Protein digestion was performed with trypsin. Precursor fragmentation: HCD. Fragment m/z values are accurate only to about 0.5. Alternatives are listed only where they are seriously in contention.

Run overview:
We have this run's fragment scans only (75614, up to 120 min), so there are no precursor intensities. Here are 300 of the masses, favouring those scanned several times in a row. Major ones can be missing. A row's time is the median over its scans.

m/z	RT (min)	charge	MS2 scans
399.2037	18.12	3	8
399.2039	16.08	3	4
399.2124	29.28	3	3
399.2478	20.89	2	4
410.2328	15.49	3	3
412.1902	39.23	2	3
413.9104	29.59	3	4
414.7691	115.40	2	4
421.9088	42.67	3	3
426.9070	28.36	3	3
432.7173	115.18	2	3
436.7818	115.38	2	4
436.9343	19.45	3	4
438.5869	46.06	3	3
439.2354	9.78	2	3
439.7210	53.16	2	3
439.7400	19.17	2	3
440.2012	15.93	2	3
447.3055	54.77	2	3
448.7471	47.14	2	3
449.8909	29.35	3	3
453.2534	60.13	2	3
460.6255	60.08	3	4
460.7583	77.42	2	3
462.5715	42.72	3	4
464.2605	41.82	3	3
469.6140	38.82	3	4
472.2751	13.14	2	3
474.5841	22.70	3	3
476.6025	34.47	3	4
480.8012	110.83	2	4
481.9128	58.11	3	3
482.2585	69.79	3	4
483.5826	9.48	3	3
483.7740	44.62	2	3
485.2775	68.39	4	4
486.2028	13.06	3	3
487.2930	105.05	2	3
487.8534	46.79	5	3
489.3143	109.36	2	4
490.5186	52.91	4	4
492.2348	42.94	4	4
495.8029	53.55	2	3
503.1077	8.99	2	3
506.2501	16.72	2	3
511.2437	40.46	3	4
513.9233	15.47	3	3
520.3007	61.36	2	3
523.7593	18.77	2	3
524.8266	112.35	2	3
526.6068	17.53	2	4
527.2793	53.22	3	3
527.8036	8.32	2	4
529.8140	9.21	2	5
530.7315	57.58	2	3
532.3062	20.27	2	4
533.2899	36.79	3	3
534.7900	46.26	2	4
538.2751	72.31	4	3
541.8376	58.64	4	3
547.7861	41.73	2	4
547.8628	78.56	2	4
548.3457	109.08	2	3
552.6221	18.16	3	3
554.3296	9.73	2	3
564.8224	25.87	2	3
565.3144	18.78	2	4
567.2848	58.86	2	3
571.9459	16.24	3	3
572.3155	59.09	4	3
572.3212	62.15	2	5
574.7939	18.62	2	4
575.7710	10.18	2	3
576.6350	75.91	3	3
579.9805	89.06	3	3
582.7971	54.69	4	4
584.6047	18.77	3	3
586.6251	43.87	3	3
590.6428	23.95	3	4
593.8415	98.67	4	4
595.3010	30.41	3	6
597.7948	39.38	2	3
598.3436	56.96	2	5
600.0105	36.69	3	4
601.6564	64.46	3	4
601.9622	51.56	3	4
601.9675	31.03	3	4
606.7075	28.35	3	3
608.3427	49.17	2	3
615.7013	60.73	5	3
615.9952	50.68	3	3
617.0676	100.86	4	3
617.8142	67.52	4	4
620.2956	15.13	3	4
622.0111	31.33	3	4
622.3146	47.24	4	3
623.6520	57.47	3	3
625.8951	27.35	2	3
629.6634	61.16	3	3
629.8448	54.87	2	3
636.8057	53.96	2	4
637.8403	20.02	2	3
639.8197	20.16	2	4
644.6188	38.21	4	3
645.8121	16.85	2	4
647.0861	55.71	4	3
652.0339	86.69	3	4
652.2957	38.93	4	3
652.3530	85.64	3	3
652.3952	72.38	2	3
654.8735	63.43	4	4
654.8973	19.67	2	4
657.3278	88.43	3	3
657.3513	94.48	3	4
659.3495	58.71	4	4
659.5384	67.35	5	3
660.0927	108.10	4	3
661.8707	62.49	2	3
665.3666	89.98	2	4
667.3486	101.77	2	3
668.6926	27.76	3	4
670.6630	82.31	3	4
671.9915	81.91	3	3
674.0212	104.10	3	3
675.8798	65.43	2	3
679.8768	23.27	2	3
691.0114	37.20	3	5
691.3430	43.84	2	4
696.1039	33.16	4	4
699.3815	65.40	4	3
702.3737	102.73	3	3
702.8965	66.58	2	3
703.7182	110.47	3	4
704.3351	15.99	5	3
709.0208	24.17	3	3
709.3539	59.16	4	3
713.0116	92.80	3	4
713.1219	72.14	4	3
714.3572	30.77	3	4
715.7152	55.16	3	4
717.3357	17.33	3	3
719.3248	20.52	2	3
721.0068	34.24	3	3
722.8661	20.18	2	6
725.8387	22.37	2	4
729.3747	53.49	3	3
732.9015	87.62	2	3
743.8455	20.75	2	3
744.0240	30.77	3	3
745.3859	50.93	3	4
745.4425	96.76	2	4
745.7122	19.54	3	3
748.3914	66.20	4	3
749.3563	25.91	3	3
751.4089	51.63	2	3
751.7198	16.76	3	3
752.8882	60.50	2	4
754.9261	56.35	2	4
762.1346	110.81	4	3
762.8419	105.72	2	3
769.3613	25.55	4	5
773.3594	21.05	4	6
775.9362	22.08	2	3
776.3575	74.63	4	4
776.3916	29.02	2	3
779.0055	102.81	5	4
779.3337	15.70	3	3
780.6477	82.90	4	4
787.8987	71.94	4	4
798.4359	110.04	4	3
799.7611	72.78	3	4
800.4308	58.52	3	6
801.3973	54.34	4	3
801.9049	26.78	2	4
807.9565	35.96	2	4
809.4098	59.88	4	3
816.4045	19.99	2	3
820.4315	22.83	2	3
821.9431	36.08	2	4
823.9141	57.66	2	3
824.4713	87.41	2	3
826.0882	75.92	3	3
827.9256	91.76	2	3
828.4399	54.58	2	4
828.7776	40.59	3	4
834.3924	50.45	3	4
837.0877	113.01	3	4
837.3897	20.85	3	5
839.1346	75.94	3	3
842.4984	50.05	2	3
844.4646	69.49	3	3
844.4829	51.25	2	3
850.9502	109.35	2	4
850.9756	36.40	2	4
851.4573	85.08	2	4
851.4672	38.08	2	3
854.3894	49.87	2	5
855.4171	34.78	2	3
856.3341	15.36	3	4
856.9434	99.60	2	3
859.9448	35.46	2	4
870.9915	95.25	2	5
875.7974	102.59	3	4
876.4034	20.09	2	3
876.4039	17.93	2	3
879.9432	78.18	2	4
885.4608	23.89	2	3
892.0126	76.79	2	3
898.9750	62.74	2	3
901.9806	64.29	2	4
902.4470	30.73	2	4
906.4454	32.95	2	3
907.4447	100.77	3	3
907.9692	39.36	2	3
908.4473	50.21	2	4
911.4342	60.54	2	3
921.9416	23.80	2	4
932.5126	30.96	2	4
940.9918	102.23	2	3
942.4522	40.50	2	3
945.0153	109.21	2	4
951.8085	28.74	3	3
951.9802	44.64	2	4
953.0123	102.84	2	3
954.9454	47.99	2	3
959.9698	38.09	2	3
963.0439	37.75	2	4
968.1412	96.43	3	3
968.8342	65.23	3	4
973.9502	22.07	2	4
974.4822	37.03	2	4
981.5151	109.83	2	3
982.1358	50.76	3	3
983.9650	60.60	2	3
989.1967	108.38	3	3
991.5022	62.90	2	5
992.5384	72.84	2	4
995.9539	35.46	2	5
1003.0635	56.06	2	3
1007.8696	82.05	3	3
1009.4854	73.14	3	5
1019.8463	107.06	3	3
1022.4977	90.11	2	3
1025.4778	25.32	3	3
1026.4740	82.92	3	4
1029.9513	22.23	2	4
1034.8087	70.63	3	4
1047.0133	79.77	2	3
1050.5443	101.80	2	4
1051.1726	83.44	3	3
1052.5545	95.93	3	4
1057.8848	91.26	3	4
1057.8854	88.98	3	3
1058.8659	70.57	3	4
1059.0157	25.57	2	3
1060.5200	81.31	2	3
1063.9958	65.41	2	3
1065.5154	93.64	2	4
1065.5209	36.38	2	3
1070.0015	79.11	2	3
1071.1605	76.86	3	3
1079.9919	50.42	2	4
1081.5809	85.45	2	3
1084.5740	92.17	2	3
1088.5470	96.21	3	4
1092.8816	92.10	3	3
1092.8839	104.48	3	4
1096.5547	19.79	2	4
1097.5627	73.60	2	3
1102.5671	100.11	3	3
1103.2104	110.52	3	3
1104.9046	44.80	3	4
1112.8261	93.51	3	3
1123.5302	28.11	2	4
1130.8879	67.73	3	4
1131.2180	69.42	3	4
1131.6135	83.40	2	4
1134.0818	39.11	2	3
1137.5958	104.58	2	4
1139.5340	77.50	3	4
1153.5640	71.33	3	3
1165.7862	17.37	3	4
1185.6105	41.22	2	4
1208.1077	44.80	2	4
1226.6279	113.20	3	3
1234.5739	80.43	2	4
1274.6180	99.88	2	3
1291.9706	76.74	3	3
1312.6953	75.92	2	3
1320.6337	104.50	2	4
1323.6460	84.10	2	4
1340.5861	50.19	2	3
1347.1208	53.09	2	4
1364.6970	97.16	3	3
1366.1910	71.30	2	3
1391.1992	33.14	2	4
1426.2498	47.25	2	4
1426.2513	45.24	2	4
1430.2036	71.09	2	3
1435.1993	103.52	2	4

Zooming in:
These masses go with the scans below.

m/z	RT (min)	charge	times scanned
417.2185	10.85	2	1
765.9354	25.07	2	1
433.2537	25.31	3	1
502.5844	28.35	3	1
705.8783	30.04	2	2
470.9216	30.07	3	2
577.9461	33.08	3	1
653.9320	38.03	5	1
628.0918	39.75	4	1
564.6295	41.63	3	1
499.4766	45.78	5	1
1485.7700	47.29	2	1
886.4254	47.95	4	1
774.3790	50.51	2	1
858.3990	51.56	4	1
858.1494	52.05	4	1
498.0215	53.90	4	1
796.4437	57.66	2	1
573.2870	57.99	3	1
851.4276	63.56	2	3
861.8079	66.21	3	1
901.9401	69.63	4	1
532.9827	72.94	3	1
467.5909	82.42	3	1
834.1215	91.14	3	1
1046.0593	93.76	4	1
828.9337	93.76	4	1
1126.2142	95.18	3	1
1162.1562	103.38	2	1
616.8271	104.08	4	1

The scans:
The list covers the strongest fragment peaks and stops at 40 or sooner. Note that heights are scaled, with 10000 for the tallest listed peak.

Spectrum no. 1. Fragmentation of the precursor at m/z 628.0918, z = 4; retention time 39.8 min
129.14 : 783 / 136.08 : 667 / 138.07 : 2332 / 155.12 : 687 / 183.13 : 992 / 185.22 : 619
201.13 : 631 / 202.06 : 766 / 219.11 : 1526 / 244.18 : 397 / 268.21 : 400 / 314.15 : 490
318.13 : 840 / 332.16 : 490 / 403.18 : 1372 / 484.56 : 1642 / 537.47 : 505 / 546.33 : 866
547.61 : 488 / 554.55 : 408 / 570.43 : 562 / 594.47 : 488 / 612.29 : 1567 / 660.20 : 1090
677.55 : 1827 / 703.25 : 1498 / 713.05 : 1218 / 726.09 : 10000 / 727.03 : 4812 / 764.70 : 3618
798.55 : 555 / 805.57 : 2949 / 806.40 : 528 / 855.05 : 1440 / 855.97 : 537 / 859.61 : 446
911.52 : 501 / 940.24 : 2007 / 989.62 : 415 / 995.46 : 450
Candidate: AM(ox)LAEVGLVGKAPGRYNLHLGGNR [fairly high, 90%]
Fragment assignments:
677.55 → y12++
713.05 → y13++
805.57 → y15++
537.47 → y15+++
855.05 → y16++
911.52 → y17++
940.24 → y18++
989.62 → y19++
764.70 → y22+++
219.11 → b2
332.16 → b3
201.13 → b2-H2O
314.15 → b3-H2O
403.18 → y4 or b4
660.20 → y19+++ or a7
703.25 → y20+++ or b20+++
136.08 → imm(Y)

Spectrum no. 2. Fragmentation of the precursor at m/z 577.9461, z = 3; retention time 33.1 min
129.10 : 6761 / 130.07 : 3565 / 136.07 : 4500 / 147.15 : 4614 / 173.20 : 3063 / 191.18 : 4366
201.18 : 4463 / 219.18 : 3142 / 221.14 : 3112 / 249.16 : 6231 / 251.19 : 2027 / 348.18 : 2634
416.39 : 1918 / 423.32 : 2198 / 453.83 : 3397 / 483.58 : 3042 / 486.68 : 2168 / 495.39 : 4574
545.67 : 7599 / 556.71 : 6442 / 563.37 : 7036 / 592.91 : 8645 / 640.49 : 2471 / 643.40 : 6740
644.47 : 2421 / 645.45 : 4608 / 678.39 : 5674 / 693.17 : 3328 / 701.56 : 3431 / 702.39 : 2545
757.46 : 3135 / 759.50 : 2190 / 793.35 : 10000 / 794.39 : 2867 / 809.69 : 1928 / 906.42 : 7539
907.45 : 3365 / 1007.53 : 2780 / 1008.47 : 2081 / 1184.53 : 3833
Candidate: M(ox)AEVTPDTIRYYEK [high, 99%]
Fragment assignments:
147.15 → y1
486.68 → y7++
1184.53 → y9
592.91 → y9++
643.40 → y10++
693.17 → y11++
757.46 → y12++
219.18 → b2
348.18 → b3
645.45 → b6
129.10 → y1-H2O
191.18 → a2
793.35 → b13++ or y13++
136.07 → imm(Y)

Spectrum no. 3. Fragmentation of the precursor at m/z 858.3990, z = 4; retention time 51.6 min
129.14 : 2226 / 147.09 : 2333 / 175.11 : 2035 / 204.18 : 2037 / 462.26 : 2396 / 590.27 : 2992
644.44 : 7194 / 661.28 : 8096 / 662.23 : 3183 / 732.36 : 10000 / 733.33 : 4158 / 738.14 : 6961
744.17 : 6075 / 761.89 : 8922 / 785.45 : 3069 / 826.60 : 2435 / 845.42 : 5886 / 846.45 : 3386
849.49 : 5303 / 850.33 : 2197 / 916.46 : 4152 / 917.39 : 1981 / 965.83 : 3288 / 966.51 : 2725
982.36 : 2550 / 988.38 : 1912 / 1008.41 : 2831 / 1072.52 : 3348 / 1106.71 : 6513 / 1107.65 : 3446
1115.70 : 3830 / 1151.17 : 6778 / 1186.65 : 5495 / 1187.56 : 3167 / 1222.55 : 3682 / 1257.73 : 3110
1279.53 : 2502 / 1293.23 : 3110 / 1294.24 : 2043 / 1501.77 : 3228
Candidate: M(ox)EAERLAQMQQLSHQDDDSAAAAALAAQTGER with an M+1 precursor [low, 55%] or MEAERLAQM(ox)QQLSHQ(deam)DDDSAAAAALAAQTGER [very low, 15%] or M(ox)EAERLAQMQQLSHQ(deam)DDDSAAAAALAAQTGER [very low, 5%] or M(ox)EAERLAQMQQ(deam)LSHQDDDSAAAAALAAQTGER [very low, 5%]
Fragment assignments under the best match:
175.11 → y1
462.26 → y4
590.27 → y5
661.28 → y6
732.36 → y7
845.42 → y8
916.46 → y9
644.44 → y14++
785.45 → y23+++
1115.70 → b19++
744.17 → b19+++
1151.17 → b20++
1186.65 → b21++
1257.73 → b23++
1293.23 → b24++
826.60 → b14-H2O++
662.23 → y6 iso1
733.33 → y7 iso1
846.45 → y8 iso1
917.39 → y9 iso1

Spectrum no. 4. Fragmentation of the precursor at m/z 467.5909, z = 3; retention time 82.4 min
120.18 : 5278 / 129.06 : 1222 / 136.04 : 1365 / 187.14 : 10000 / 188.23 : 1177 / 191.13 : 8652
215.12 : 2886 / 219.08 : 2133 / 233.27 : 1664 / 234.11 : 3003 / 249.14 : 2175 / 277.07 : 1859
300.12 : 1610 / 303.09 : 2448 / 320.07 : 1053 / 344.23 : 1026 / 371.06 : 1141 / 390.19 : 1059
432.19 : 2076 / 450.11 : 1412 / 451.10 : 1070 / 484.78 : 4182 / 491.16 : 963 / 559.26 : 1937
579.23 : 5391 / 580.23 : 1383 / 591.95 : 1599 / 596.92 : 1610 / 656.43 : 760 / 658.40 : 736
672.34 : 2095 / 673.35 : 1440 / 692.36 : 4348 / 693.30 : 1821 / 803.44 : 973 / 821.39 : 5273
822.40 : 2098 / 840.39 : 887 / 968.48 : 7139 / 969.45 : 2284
Candidate: AFTLFELFERK [high, 99%]
Fragment assignments:
303.09 → y2
432.19 → y3
579.23 → y4
692.36 → y5
821.39 → y6
968.48 → y7
484.78 → y7++
591.95 → y9++
219.08 → b2
320.07 → b3
129.06 → y1-H2O
656.43 → y10-H2O++
191.13 → a2
120.18 → imm(F)
693.30 → y5 iso1

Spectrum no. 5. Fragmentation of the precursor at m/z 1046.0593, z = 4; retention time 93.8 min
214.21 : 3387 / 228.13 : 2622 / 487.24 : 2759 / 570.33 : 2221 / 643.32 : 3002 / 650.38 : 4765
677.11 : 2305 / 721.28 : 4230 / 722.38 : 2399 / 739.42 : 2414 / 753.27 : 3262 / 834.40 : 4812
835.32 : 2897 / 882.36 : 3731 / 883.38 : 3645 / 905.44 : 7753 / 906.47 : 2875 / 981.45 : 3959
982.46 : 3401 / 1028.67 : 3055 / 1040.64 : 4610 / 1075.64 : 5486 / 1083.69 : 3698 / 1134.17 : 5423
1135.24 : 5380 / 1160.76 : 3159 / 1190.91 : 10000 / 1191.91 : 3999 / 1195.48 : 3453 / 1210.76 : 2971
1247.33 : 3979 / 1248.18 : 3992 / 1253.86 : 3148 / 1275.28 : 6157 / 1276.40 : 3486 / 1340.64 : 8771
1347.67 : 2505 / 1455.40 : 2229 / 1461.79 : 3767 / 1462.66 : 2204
Candidate: (carb)-IGANMIWDAEKRGVLKPGVELVEPTSGNTGIALAYVAAAR [very low, 15%] or IGANMIWDAEK(carb)RGVLKPGVELVEPTSGNTGIALAYVAAAR [very low, 10%] or IGANMIWDAEKRGVLK(carb)PGVELVEPTSGNTGIALAYVAAAR [very low, 5%]
These differ only in where the modification sits.
Fragment assignments under the best match:
487.24 → y5
650.38 → y6
721.28 → y7
834.40 → y8
905.44 → y9
1075.64 → y11
1347.67 → y14
1455.40 → y29++
214.21 → b2
643.32 → b6
1210.76 → b22++
1275.28 → b23++
228.13 → y2-H2O
722.38 → y7 iso1
835.32 → y8 iso1
906.47 → y9 iso1

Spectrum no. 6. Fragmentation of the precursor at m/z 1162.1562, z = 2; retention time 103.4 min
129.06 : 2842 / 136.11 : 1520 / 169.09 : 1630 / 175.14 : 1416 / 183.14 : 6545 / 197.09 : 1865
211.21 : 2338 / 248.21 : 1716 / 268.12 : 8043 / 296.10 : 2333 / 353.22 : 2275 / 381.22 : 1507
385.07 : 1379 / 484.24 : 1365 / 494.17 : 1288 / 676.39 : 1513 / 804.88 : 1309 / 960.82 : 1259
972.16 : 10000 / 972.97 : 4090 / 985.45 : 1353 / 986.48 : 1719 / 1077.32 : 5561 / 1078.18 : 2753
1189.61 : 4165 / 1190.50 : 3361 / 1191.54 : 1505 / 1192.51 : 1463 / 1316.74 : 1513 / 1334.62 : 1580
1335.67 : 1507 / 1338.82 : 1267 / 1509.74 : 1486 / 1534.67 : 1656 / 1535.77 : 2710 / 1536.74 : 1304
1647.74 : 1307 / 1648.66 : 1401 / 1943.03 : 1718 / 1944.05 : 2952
Candidate: GLPIPVVITVYADRSFTFVTK [fairly high, 90%]
Fragment assignments:
248.21 → y2
494.17 → y4
985.45 → y8
1334.62 → y11
1534.67 → y13
1647.74 → y14
1943.03 → y17
972.16 → y17++
1077.32 → y19++
268.12 → b3
381.22 → b4
676.39 → b7
1338.82 → b13
129.06 → y1-H2O
353.22 → a4
136.11 → imm(Y)
1335.67 → y11 iso1
1648.66 → y14 iso1

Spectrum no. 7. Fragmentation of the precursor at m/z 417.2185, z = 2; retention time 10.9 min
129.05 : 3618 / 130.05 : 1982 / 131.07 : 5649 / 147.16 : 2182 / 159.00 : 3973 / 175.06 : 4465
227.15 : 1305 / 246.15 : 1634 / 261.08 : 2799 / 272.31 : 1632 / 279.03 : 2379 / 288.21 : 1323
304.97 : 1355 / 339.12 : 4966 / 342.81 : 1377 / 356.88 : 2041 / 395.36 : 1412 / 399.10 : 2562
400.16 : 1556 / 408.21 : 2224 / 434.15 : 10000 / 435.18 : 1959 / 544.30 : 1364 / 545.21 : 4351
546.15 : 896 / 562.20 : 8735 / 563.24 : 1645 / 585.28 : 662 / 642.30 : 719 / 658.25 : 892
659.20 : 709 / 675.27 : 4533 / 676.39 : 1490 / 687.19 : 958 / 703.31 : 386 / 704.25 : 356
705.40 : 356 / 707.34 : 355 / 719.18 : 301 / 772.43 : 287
Candidate: SALQGMAR [high, 99%]
Fragment assignments:
175.06 → y1
246.15 → y2
434.15 → y4
562.20 → y5
675.27 → y6
159.00 → b2
400.16 → b4
545.21 → y5-NH3
658.25 → y6-NH3
642.30 → b7-NH3
131.07 → a2
408.21 → precursor-H2O++
435.18 → y4 iso1
546.15 → y5-NH3 iso1
563.24 → y5 iso1
676.39 → y6 iso1

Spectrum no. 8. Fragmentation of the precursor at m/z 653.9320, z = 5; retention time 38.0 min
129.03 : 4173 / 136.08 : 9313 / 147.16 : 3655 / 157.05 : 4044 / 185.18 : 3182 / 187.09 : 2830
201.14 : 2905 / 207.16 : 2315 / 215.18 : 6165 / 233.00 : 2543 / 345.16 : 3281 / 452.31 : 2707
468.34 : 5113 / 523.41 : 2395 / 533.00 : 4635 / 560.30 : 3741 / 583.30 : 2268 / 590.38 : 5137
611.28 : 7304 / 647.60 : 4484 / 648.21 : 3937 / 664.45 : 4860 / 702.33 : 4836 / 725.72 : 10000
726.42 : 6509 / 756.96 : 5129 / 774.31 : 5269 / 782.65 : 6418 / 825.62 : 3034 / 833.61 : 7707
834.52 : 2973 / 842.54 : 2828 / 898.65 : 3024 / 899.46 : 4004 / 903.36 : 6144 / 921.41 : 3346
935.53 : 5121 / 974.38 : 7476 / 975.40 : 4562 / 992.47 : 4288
Candidate: EITREYEAVAIGHMTAGGTVDEPISRHPTK [fairly high, 90%]
Fragment assignments:
147.16 → y1
345.16 → y3
935.53 → y8
533.00 → y9++
833.61 → y16++
664.45 → y19+++
702.33 → y20+++
825.62 → y24+++
921.41 → b7
992.47 → b8
129.03 → y1-H2O
452.31 → b7-H2O++
842.54 → b15-H2O++
215.18 → a2
782.65 → y23+++ or y15++
136.08 → imm(Y)

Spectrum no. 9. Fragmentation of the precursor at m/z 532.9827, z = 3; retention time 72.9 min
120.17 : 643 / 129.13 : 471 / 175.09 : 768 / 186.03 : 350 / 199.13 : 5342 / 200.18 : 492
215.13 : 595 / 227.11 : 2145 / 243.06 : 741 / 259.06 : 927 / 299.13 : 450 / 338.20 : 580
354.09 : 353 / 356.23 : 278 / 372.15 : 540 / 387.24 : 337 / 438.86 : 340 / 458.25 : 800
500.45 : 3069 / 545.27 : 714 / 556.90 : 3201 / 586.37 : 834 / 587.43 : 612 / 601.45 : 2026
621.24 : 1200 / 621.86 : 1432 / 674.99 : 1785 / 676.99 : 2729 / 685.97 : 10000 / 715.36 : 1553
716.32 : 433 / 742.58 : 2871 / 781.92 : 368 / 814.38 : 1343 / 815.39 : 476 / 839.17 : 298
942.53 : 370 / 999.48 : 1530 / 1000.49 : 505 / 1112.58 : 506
Candidate: LLEELGQVEKAVLR [high, 99%]
Fragment assignments:
175.09 → y1
387.24 → y3
458.25 → y4
586.37 → y5
715.36 → y6
814.38 → y7
942.53 → y8
999.48 → y9
500.45 → y9++
1112.58 → y10
556.90 → y10++
621.86 → y11++
685.97 → y12++
742.58 → y13++
227.11 → b2
356.23 → b3
676.99 → y12-H2O++
338.20 → b3-H2O
199.13 → a2
716.32 → y6 iso1
815.39 → y7 iso1
1000.49 → y9 iso1

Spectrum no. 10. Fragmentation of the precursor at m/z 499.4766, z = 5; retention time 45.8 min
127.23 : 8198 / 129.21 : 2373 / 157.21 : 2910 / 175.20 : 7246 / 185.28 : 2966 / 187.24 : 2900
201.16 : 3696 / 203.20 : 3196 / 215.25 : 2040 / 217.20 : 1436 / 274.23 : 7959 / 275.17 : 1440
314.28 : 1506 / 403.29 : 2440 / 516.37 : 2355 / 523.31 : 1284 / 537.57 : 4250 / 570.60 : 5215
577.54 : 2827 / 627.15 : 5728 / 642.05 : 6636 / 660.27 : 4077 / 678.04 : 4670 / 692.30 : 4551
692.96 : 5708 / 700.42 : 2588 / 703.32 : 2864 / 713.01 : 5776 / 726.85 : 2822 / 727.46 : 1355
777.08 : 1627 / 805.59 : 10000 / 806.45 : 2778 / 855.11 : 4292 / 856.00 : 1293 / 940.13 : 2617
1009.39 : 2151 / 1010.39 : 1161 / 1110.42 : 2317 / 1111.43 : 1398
Relative to scan 1, the neutral mass is about 15.99 Da lighter. Shared peaks include that scan's y13++, y15++, y15+++, y16++ and y18++. Moved by the same mass: that scan's b2 to 203.20.
Candidate: AMLAEVGLVGKAPGRYNLHLGGNR [high, 99%]
Fragment assignments:
175.20 → y1
403.29 → y4
713.01 → y13++
777.08 → y14++
805.59 → y15++
537.57 → y15+++
855.11 → y16++
940.13 → y18++
627.15 → y18+++
703.32 → y20+++
726.85 → y21+++
203.20 → b2
157.21 → y1-H2O
516.37 → y5 or b5
570.60 → y16+++ or b12++
660.27 → y19+++ or b19+++

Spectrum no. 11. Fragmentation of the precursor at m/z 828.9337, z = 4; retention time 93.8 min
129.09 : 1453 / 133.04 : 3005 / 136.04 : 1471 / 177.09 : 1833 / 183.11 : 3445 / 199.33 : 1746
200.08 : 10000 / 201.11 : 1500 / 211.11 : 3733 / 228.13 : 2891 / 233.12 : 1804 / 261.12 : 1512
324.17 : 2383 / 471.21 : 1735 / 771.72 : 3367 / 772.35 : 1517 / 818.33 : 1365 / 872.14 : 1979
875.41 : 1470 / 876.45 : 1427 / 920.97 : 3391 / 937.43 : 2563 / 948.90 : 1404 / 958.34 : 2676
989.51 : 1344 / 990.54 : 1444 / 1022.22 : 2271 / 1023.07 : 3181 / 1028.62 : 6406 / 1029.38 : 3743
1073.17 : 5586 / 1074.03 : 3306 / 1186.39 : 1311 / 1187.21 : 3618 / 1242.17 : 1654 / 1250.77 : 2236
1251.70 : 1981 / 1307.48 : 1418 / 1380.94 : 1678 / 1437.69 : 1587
Candidate: NIPLLFLQNITGFM(diox)VGRDYEAEGIAKDGAK [very low, 30%]
Fragment assignments:
228.13 → b2
129.09 → y1-H2O
211.11 → b2-NH3
1250.77 → b11-NH3
200.08 → a2 or y2-H2O
136.04 → imm(Y)

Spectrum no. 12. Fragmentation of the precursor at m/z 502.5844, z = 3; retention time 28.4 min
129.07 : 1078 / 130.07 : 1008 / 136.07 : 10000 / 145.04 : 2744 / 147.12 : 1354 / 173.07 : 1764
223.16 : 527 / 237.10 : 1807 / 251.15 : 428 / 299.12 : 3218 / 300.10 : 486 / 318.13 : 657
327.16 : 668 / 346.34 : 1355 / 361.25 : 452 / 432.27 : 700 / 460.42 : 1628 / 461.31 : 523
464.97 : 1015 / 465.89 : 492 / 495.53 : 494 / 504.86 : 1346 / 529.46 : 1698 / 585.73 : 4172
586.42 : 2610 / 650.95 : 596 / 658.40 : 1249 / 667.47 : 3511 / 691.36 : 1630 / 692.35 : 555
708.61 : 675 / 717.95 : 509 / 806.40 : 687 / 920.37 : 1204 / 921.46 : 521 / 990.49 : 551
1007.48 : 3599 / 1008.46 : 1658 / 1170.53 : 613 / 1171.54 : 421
Candidate: ATYYSNDFRAGLK [high, 99%]
Fragment assignments:
147.12 → y1
691.36 → y6
346.34 → y6++
806.40 → y7
920.37 → y8
460.42 → y8++
1007.48 → y9
1170.53 → y10
585.73 → y10++
667.47 → y11++
717.95 → y12++
173.07 → b2
129.07 → y1-H2O
299.12 → y3-H2O
990.49 → y9-NH3
658.40 → y11-H2O++
318.13 → b3-H2O
145.04 → a2
136.07 → imm(Y)
692.35 → y6 iso1
921.46 → y8 iso1
1008.46 → y9 iso1

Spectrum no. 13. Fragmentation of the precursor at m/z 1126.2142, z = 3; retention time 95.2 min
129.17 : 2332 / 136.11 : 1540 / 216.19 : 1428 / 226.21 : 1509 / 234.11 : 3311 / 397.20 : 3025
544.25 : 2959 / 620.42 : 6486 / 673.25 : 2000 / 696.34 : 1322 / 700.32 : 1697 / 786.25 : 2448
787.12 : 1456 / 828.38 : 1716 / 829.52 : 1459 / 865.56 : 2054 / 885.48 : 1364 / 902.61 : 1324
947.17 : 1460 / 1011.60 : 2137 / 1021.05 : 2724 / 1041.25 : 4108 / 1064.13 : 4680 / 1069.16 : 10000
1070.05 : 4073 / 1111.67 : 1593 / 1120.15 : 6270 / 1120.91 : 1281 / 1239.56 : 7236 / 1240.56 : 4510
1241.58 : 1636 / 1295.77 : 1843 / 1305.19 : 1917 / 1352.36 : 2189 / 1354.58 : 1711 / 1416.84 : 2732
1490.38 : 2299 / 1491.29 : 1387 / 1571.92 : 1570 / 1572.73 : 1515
Candidate: EKGEGIEDEQGVKSEDYEDSLQKPLDPTIK [low, 60%]
Fragment assignments:
1239.56 → y11
620.42 → y11++
1354.58 → y12
700.32 → b13++
1069.16 → b19++
129.17 → y1-H2O
865.56 → b23+++ or b16++
1120.15 → precursor-H2O+++
136.11 → imm(Y)
1240.56 → y11 iso1

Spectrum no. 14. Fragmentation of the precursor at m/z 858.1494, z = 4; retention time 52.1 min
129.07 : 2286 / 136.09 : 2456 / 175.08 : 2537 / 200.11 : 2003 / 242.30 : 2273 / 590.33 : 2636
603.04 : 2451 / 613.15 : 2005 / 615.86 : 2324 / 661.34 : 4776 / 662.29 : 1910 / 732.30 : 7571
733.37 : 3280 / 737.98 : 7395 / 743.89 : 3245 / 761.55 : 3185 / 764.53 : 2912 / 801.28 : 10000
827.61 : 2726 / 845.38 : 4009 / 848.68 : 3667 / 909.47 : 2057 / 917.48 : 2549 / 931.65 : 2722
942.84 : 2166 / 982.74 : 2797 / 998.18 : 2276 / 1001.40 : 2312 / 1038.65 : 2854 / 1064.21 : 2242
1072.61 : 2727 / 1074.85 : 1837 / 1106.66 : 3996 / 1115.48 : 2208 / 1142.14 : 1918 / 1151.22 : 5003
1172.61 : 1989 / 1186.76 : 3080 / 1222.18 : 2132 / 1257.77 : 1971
Candidate: MEAERLAQM(ox)QQLSHQDDDSAAAAALAAQTGER [medium, 80%] or M(ox)EAERLAQMQQLSHQDDDSAAAAALAAQTGER [very low, 10%]
These differ only in where the modification sits.
Fragment assignments under the best match:
175.08 → y1
590.33 → y5
661.34 → y6
732.30 → y7
845.38 → y8
801.28 → b7
603.04 → b10++
1115.48 → b19++
743.89 → b19+++
1151.22 → b20++
1186.76 → b21++
1222.18 → b22++
1257.77 → b23++
1106.66 → b19-H2O++
1142.14 → b20-H2O++
662.29 → y6 iso1
733.37 → y7 iso1

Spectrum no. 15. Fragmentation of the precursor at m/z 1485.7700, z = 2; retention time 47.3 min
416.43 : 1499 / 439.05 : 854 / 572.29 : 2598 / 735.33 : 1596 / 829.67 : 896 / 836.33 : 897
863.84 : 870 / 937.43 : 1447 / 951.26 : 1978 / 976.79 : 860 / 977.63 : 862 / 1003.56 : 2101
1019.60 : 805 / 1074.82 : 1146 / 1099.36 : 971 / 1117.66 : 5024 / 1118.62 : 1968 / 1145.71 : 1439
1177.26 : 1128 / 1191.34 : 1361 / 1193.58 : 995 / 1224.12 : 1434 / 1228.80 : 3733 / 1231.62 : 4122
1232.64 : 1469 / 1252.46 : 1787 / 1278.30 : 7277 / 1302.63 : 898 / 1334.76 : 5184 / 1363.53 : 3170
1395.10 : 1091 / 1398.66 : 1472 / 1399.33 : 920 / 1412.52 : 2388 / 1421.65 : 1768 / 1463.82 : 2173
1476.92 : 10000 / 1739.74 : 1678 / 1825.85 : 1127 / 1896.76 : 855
Candidate: VPLHTLRADIDYNTSEAHTTYGVIGVK [high, 99%]
Fragment assignments:
416.43 → y4
572.29 → y6
735.33 → y7
836.33 → y8
937.43 → y9
1074.82 → y10
1145.71 → y11
1739.74 → y16
1003.56 → b9
1231.62 → b11
1825.85 → b16
1896.76 → b17
1228.80 → b22++
1278.30 → b23++
1334.76 → b24++
1363.53 → b25++
1476.92 → precursor-H2O++
1232.64 → b11 iso1

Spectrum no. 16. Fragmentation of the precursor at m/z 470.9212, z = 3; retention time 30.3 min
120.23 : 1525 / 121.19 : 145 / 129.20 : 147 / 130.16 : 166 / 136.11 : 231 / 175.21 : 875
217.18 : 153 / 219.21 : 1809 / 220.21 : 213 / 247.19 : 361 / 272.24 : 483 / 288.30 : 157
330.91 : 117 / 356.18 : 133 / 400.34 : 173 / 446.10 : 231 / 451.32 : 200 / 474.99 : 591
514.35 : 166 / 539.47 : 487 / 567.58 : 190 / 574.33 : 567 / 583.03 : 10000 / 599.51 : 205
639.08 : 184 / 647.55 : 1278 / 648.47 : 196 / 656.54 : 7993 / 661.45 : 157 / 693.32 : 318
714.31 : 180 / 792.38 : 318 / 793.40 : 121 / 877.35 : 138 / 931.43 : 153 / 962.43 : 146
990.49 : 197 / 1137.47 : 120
Candidate: VFSERVNQYLR [high, 99%]
Fragment assignments:
175.21 → y1
451.32 → y3
693.32 → y5
792.38 → y6
474.99 → y7++
539.47 → y8++
583.03 → y9++
656.54 → y10++
247.19 → b2
647.55 → y10-H2O++
219.21 → a2
120.23 → imm(F)
136.11 → imm(Y)
793.40 → y6 iso1

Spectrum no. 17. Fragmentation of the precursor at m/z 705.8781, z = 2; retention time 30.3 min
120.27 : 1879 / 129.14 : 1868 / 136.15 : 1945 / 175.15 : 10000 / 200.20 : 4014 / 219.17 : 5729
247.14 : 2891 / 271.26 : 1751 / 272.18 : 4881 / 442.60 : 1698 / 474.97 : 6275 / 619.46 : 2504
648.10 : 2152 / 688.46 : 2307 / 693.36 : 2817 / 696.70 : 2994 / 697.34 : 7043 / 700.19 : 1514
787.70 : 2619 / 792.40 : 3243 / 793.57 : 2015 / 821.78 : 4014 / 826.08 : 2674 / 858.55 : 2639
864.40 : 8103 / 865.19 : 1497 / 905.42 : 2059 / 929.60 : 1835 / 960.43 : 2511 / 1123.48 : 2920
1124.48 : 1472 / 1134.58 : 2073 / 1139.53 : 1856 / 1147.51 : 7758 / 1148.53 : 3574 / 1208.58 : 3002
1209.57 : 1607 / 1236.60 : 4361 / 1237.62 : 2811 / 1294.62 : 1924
The same neutral mass as scan 16, at another charge and at about the same time. Recurring here: scan 16's b2, y1, y5, y6 and y7++.
Candidate: VFSERVNQYLR [high, 99%]
Fragment assignments:
175.15 → y1
693.36 → y5
792.40 → y6
474.97 → y7++
247.14 → b2
960.43 → b8
1123.48 → b9
1236.60 → b10
1294.62 → y10-NH3
219.17 → a2
697.34 → precursor-H2O++
136.15 → imm(Y)
793.57 → y6 iso1
1124.48 → b9 iso1
1237.62 → b10 iso1

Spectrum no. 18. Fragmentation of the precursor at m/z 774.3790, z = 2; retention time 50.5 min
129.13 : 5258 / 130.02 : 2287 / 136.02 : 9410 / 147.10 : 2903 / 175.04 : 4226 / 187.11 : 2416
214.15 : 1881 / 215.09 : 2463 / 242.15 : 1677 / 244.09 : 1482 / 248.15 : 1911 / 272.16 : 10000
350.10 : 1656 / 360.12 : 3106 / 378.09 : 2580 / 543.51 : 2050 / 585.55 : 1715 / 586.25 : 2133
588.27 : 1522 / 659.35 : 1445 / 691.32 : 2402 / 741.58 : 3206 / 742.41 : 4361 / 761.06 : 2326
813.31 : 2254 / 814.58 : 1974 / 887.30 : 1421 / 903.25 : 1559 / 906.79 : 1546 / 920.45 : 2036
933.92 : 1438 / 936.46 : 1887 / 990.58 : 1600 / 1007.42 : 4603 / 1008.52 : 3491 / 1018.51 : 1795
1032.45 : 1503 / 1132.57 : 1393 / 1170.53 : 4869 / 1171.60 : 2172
Compared with scan 12, the neutral mass is about 42.01 Da heavier. Shared peaks include that scan's y1, y6, y8, y9 and y10. Shifted by that mass: that scan's b2 to 215.09.
Candidate: (ac)-ATYYSNDFRAGLK [high, 99%]
Fragment assignments:
147.10 → y1
691.32 → y6
920.45 → y8
1007.42 → y9
1170.53 → y10
586.25 → y10++
215.09 → b2
378.09 → b3
742.41 → b6
129.13 → y1-H2O
242.15 → y2-H2O
360.12 → b3-H2O
187.11 → a2
350.10 → a3
136.02 → imm(Y)
1008.52 → y9 iso1
1171.60 → y10 iso1

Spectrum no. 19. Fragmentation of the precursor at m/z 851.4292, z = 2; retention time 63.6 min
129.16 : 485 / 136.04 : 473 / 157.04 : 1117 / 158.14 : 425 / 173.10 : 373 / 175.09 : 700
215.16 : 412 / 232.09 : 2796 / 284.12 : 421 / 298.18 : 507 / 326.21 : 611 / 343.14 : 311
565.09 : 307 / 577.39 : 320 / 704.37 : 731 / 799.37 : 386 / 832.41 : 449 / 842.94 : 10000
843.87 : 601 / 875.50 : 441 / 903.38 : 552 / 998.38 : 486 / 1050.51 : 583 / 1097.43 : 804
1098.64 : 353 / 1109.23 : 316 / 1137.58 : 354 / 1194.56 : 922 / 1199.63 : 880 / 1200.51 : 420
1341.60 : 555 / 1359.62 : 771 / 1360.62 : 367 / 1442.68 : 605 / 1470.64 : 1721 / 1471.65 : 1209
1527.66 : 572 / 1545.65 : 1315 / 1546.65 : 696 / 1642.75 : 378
Candidate: RWYVVQAFSGFEGR [high, 99%]
Fragment assignments:
175.09 → y1
232.09 → y2
565.09 → y5
799.37 → y7
998.38 → y9
1097.43 → y10
1359.62 → y12
1545.65 → y13
704.37 → b5
832.41 → b6
903.38 → b7
1050.51 → b8
1137.58 → b9
1194.56 → b10
1470.64 → b12
157.04 → y1-H2O
215.16 → y2-NH3
326.21 → b2-NH3
129.16 → a1
577.39 → a4
875.50 → a7
1442.68 → a12
136.04 → imm(Y)
1360.62 → y12 iso1
1471.65 → b12 iso1
1546.65 → y13 iso1

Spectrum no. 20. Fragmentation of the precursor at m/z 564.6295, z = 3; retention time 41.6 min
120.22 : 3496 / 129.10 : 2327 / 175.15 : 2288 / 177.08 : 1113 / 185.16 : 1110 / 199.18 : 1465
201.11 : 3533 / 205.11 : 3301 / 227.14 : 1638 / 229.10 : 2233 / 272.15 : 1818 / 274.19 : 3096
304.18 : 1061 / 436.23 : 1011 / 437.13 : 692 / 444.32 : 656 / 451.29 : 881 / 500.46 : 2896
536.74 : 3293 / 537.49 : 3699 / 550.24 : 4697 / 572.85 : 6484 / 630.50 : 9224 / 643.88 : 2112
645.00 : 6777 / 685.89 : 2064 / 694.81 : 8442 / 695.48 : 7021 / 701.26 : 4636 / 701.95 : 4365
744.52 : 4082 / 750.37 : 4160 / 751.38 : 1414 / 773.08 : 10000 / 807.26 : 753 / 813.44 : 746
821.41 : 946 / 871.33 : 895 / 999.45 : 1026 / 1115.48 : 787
Candidate: FGVEDGSVAGLRTEVR [high, 99%]
Fragment assignments:
175.15 → y1
274.19 → y2
572.85 → y11++
630.50 → y12++
694.81 → y13++
744.52 → y14++
773.08 → y15++
205.11 → b2
304.18 → b3
813.44 → y7-NH3
685.89 → y13-H2O++
750.37 → b15-H2O++
177.08 → a2
451.29 → y8++ or b10-H2O++
120.22 → imm(F)

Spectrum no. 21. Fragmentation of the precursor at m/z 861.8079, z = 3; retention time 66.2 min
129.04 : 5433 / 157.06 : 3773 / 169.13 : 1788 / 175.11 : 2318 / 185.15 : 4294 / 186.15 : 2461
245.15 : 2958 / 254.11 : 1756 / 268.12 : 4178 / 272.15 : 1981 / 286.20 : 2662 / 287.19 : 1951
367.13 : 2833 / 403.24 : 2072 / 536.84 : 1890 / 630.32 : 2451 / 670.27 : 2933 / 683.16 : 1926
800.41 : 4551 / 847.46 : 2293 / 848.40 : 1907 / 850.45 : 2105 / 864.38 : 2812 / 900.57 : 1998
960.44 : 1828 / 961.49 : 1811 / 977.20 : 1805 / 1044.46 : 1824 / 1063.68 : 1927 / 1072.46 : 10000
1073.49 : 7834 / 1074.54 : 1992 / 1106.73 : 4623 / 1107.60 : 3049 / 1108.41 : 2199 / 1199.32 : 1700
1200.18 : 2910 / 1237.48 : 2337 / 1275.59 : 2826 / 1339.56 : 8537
Candidate: AISVGDKIVGVGQTGKPMVDVIGWR with an M+1 precursor [fairly high, 90%]
Fragment assignments:
175.11 → y1
630.32 → y5
1072.46 → y9
850.45 → y16++
1106.73 → y21++
800.41 → y23+++
185.15 → b2
272.15 → b3
977.20 → b20++
254.11 → b3-H2O
157.06 → a2 or y1-H2O
536.84 → y9++ or b17+++
1073.49 → y9 iso1

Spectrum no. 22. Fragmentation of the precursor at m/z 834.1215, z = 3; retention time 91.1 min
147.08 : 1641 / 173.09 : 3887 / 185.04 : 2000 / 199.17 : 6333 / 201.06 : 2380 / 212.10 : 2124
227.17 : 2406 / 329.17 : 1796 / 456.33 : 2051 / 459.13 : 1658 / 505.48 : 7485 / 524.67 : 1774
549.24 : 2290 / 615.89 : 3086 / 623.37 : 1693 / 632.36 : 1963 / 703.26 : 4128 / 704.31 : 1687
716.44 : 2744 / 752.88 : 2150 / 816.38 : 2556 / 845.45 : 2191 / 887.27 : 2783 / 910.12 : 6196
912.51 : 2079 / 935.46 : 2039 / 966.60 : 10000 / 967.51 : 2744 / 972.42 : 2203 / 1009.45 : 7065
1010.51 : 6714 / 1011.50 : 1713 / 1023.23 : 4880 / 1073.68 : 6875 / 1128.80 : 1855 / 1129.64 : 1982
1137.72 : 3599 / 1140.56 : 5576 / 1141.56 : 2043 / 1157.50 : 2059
Candidate: LLQTLIEEEWPDRAIIFANTK [fairly high, 90%]
Fragment assignments:
147.08 → y1
623.37 → y11++
845.45 → y14++
910.12 → y15++
966.60 → y16++
1023.23 → y17++
1073.68 → y18++
1137.72 → y19++
227.17 → b2
456.33 → b4
1128.80 → y19-H2O++
199.17 → a2
912.51 → a8
716.44 → y12++ or y18+++

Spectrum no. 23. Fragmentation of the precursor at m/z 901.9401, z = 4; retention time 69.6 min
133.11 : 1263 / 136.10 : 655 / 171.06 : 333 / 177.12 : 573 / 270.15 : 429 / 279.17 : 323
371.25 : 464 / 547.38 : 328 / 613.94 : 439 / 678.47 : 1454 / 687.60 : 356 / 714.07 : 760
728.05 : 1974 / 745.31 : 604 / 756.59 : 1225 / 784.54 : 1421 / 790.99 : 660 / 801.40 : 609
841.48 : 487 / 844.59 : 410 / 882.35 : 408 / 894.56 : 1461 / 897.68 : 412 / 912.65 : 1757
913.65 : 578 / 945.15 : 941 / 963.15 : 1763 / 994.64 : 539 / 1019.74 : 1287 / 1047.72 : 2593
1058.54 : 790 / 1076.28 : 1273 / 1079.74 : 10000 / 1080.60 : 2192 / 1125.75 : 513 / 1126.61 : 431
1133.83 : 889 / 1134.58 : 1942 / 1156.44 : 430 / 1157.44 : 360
Candidate: TSEDPRFHAGQEVLLTGWGVGENHWGGLAEQAR [fairly high, 90%]
Fragment assignments:
687.60 → y6
801.40 → y8
790.99 → y15++
912.65 → y17++
963.15 → y18++
1019.74 → y19++
1076.28 → y20++
1125.75 → y21++
1058.54 → y29+++
678.47 → b12++
171.06 → b2-H2O
728.05 → b13++ or b20+++
784.54 → b14++ or y8-NH3
897.68 → precursor-H2O++++

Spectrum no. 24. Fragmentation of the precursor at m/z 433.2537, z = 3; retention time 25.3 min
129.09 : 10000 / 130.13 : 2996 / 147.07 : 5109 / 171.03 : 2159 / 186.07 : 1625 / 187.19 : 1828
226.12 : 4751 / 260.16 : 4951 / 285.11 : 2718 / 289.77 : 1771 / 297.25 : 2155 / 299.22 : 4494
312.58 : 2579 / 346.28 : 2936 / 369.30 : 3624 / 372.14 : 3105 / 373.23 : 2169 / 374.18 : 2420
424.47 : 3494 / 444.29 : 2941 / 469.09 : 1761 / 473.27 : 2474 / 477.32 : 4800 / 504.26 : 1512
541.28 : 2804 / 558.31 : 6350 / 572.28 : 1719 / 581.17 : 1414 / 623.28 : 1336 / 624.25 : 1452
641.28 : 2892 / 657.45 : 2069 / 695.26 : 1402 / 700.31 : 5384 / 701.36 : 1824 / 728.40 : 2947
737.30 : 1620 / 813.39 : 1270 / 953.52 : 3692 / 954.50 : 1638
Candidate: TDKPQAVNALLK [high, 99%]
Fragment assignments:
147.07 → y1
260.16 → y2
373.23 → y3
187.19 → y3++
444.29 → y4
558.31 → y5
657.45 → y6
728.40 → y7
953.52 → y9
477.32 → y9++
641.28 → b6
129.09 → y1-H2O
623.28 → b6-H2O
624.25 → b6-NH3
312.58 → b6-NH3++ or b6-H2O++
541.28 → y10++ or y5-NH3
954.50 → y9 iso1

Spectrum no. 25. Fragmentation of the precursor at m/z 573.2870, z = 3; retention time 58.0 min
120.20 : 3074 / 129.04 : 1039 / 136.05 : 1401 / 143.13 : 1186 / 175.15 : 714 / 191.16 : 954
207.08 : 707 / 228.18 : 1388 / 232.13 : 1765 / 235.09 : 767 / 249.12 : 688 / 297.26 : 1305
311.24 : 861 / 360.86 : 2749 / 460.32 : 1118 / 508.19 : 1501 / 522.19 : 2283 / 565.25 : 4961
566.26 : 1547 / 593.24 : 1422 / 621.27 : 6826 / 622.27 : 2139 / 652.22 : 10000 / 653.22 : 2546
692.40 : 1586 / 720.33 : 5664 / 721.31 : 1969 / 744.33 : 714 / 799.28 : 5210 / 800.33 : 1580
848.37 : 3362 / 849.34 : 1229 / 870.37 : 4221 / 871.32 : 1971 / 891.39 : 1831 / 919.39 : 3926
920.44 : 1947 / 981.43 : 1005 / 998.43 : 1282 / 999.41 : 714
Against scan 19, this peptide measures about 16.00 Da heavier. The peaks in common include that scan's y1, y2, y5, y7 and y9. Moved by the same mass: scan 19's b5 to 720.33, b6 to 848.37, b7 to 919.39.
Candidate: RW(ox)YVVQAFSGFEGR [medium, 70%]
Fragment assignments:
175.15 → y1
232.13 → y2
508.19 → y4
565.25 → y5
652.22 → y6
799.28 → y7
870.37 → y8
998.43 → y9
522.19 → b3
621.27 → b4
311.24 → b4++
720.33 → b5
360.86 → b5++
848.37 → b6
919.39 → b7
460.32 → b7++
744.33 → b12++
981.43 → y9-NH3
129.04 → a1
593.24 → a4
120.20 → imm(F)
136.05 → imm(Y)
566.26 → y5 iso1
622.27 → b4 iso1
653.22 → y6 iso1
721.31 → b5 iso1
800.33 → y7 iso1
849.34 → b6 iso1
871.32 → y8 iso1
920.44 → b7 iso1
999.41 → y9 iso1

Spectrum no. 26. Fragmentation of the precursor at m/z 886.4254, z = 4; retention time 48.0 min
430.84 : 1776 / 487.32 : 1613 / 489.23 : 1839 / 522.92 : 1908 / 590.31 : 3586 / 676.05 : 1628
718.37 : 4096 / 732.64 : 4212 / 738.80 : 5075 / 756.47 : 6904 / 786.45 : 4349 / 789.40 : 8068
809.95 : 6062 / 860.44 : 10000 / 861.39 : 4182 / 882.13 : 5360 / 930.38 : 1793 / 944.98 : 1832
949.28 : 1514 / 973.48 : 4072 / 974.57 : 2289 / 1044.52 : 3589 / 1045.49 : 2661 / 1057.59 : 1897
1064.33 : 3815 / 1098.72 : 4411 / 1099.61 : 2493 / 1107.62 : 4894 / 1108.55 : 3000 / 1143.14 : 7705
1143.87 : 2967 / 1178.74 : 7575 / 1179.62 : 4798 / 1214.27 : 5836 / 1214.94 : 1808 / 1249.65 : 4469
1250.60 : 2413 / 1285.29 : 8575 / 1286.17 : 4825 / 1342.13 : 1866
Candidate: MEAERLAQMQQLSHQDDDSAAAAALAAQTGERK with an M+1 precursor [fairly high, 85%]
Fragment assignments:
489.23 → y4
590.31 → y5
718.37 → y6
789.40 → y7
860.44 → y8
430.84 → y8++
973.48 → y9
487.32 → y9++
1044.52 → y10
522.92 → y10++
944.98 → y19++
676.05 → y20+++
949.28 → b16++
1064.33 → b18++
1107.62 → b19++
738.80 → b19+++
1143.14 → b20++
1178.74 → b21++
1214.27 → b22++
809.95 → b22+++
1249.65 → b23++
1285.29 → b24++
861.39 → y8 iso1
974.57 → y9 iso1
1045.49 → y10 iso1

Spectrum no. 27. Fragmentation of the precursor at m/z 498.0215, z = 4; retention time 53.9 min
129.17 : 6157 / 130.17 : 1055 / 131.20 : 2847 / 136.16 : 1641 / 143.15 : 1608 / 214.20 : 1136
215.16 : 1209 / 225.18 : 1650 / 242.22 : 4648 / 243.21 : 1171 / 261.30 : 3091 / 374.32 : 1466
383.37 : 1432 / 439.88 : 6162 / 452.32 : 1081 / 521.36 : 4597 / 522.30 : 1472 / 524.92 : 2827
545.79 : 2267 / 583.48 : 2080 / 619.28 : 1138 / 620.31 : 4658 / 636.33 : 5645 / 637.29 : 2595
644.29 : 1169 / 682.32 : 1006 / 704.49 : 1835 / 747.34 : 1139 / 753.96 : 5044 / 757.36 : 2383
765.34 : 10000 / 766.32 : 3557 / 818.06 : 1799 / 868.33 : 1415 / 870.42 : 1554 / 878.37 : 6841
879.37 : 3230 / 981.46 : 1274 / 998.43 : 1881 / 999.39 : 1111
Candidate: none found

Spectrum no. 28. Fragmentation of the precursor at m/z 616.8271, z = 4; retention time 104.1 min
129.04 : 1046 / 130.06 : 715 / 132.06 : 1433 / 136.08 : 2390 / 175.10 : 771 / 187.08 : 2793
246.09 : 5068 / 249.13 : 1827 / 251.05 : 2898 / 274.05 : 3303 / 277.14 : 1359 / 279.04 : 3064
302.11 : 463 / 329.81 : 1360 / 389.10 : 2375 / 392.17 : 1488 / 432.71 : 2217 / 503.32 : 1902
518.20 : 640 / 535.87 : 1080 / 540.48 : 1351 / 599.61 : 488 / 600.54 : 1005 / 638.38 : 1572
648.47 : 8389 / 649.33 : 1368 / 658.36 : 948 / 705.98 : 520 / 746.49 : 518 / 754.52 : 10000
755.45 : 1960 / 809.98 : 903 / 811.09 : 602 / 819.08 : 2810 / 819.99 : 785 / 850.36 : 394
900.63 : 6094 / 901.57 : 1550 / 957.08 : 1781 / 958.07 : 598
Candidate: SWDYLYEPDPKALLDTLLRR [high, 99%]
Fragment assignments:
175.10 → y1
279.04 → y4++
658.36 → y5
329.81 → y5++
535.87 → y9++
648.47 → y11++
432.71 → y11+++
705.98 → y12++
754.52 → y13++
503.32 → y13+++
819.08 → y14++
900.63 → y15++
957.08 → y16++
638.38 → y16+++
274.05 → b2
389.10 → b3
809.98 → y14-H2O++
246.09 → a2
136.08 → imm(Y)

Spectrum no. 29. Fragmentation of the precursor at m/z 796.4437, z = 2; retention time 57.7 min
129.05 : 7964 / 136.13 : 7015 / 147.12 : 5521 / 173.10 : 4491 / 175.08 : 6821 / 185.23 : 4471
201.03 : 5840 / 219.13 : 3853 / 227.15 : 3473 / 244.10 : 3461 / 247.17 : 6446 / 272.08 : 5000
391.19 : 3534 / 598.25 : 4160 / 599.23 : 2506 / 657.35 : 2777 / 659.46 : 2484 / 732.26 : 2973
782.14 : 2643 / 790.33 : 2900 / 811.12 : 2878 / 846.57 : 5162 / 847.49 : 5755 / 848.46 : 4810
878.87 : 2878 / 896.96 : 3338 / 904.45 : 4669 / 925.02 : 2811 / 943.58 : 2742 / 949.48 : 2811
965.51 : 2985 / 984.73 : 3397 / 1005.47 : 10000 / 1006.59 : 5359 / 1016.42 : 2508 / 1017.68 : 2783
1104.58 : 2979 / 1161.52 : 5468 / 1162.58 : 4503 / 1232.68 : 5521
Candidate: VFIAGVGTGGTLTGVSR [high, 99%]
Fragment assignments:
175.08 → y1
790.33 → y8
847.49 → y9
1005.47 → y11
1104.58 → y12
1161.52 → y13
1232.68 → y14
247.17 → b2
219.13 → a2
1006.59 → y11 iso1
1162.58 → y13 iso1

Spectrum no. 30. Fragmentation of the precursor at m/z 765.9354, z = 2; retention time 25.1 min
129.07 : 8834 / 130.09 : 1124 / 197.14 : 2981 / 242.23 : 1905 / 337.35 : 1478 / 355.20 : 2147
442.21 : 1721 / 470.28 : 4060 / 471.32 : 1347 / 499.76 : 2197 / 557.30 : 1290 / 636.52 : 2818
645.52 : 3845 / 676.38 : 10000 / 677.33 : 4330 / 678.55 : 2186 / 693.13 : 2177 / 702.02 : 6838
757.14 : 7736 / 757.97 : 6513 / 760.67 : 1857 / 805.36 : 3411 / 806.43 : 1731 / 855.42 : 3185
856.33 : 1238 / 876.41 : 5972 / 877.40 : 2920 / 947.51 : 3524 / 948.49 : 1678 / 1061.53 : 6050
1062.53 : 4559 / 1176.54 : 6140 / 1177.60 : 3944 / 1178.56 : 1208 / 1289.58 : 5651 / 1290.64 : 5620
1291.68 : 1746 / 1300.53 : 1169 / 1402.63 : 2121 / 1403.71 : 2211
Candidate: KLLDNAAEPYRIK [high, 99%]
Fragment assignments:
676.38 → y5
805.36 → y6
876.41 → y7
947.51 → y8
1061.53 → y9
1176.54 → y10
1289.58 → y11
645.52 → y11++
1402.63 → y12
702.02 → y12++
242.23 → b2
355.20 → b3
470.28 → b4
855.42 → b8
129.07 → y1-H2O
337.35 → b3-H2O
442.21 → a4
636.52 → b11++ or y11-H2O++
693.13 → b12++ or y12-H2O++
757.14 → precursor-H2O++
471.32 → b4 iso1
677.33 → y5 iso1
806.43 → y6 iso1
856.33 → b8 iso1
877.40 → y7 iso1
948.49 → y8 iso1
1062.53 → y9 iso1
1177.60 → y10 iso1
1290.64 → y11 iso1
1403.71 → y12 iso1

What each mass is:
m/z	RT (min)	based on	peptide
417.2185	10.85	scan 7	SALQGMAR
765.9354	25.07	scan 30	KLLDNAAEPYRIK
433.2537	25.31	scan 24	TDKPQAVNALLK
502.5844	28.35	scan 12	ATYYSNDFRAGLK
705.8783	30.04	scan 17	VFSERVNQYLR
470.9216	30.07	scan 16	VFSERVNQYLR
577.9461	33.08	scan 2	M(ox)AEVTPDTIRYYEK
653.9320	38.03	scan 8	EITREYEAVAIGHMTAGGTVDEPISRHPTK
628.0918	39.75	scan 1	AM(ox)LAEVGLVGKAPGRYNLHLGGNR
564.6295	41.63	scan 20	FGVEDGSVAGLRTEVR
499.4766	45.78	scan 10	AMLAEVGLVGKAPGRYNLHLGGNR
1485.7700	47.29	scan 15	VPLHTLRADIDYNTSEAHTTYGVIGVK
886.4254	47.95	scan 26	MEAERLAQMQQLSHQDDDSAAAAALAAQTGERK with an M+1 precursor
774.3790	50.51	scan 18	(ac)-ATYYSNDFRAGLK
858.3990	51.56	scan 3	M(ox)EAERLAQMQQLSHQDDDSAAAAALAAQTGER with an M+1 precursor (uncertain)
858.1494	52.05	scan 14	MEAERLAQM(ox)QQLSHQDDDSAAAAALAAQTGER (site uncertain)
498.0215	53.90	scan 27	not assigned
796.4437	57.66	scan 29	VFIAGVGTGGTLTGVSR
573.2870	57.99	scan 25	RW(ox)YVVQAFSGFEGR (uncertain)
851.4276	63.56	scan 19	RWYVVQAFSGFEGR
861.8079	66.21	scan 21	AISVGDKIVGVGQTGKPMVDVIGWR with an M+1 precursor
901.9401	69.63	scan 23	TSEDPRFHAGQEVLLTGWGVGENHWGGLAEQAR
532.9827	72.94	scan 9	LLEELGQVEKAVLR
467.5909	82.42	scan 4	AFTLFELFERK
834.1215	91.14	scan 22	LLQTLIEEEWPDRAIIFANTK
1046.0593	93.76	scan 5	(carb)-IGANMIWDAEKRGVLKPGVELVEPTSGNTGIALAYVAAAR (only a guess)
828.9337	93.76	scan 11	NIPLLFLQNITGFM(diox)VGRDYEAEGIAKDGAK (only a guess)
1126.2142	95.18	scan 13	EKGEGIEDEQGVKSEDYEDSLQKPLDPTIK (uncertain)
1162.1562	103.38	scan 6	GLPIPVVITVYADRSFTFVTK
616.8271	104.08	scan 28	SWDYLYEPDPKALLDTLLRR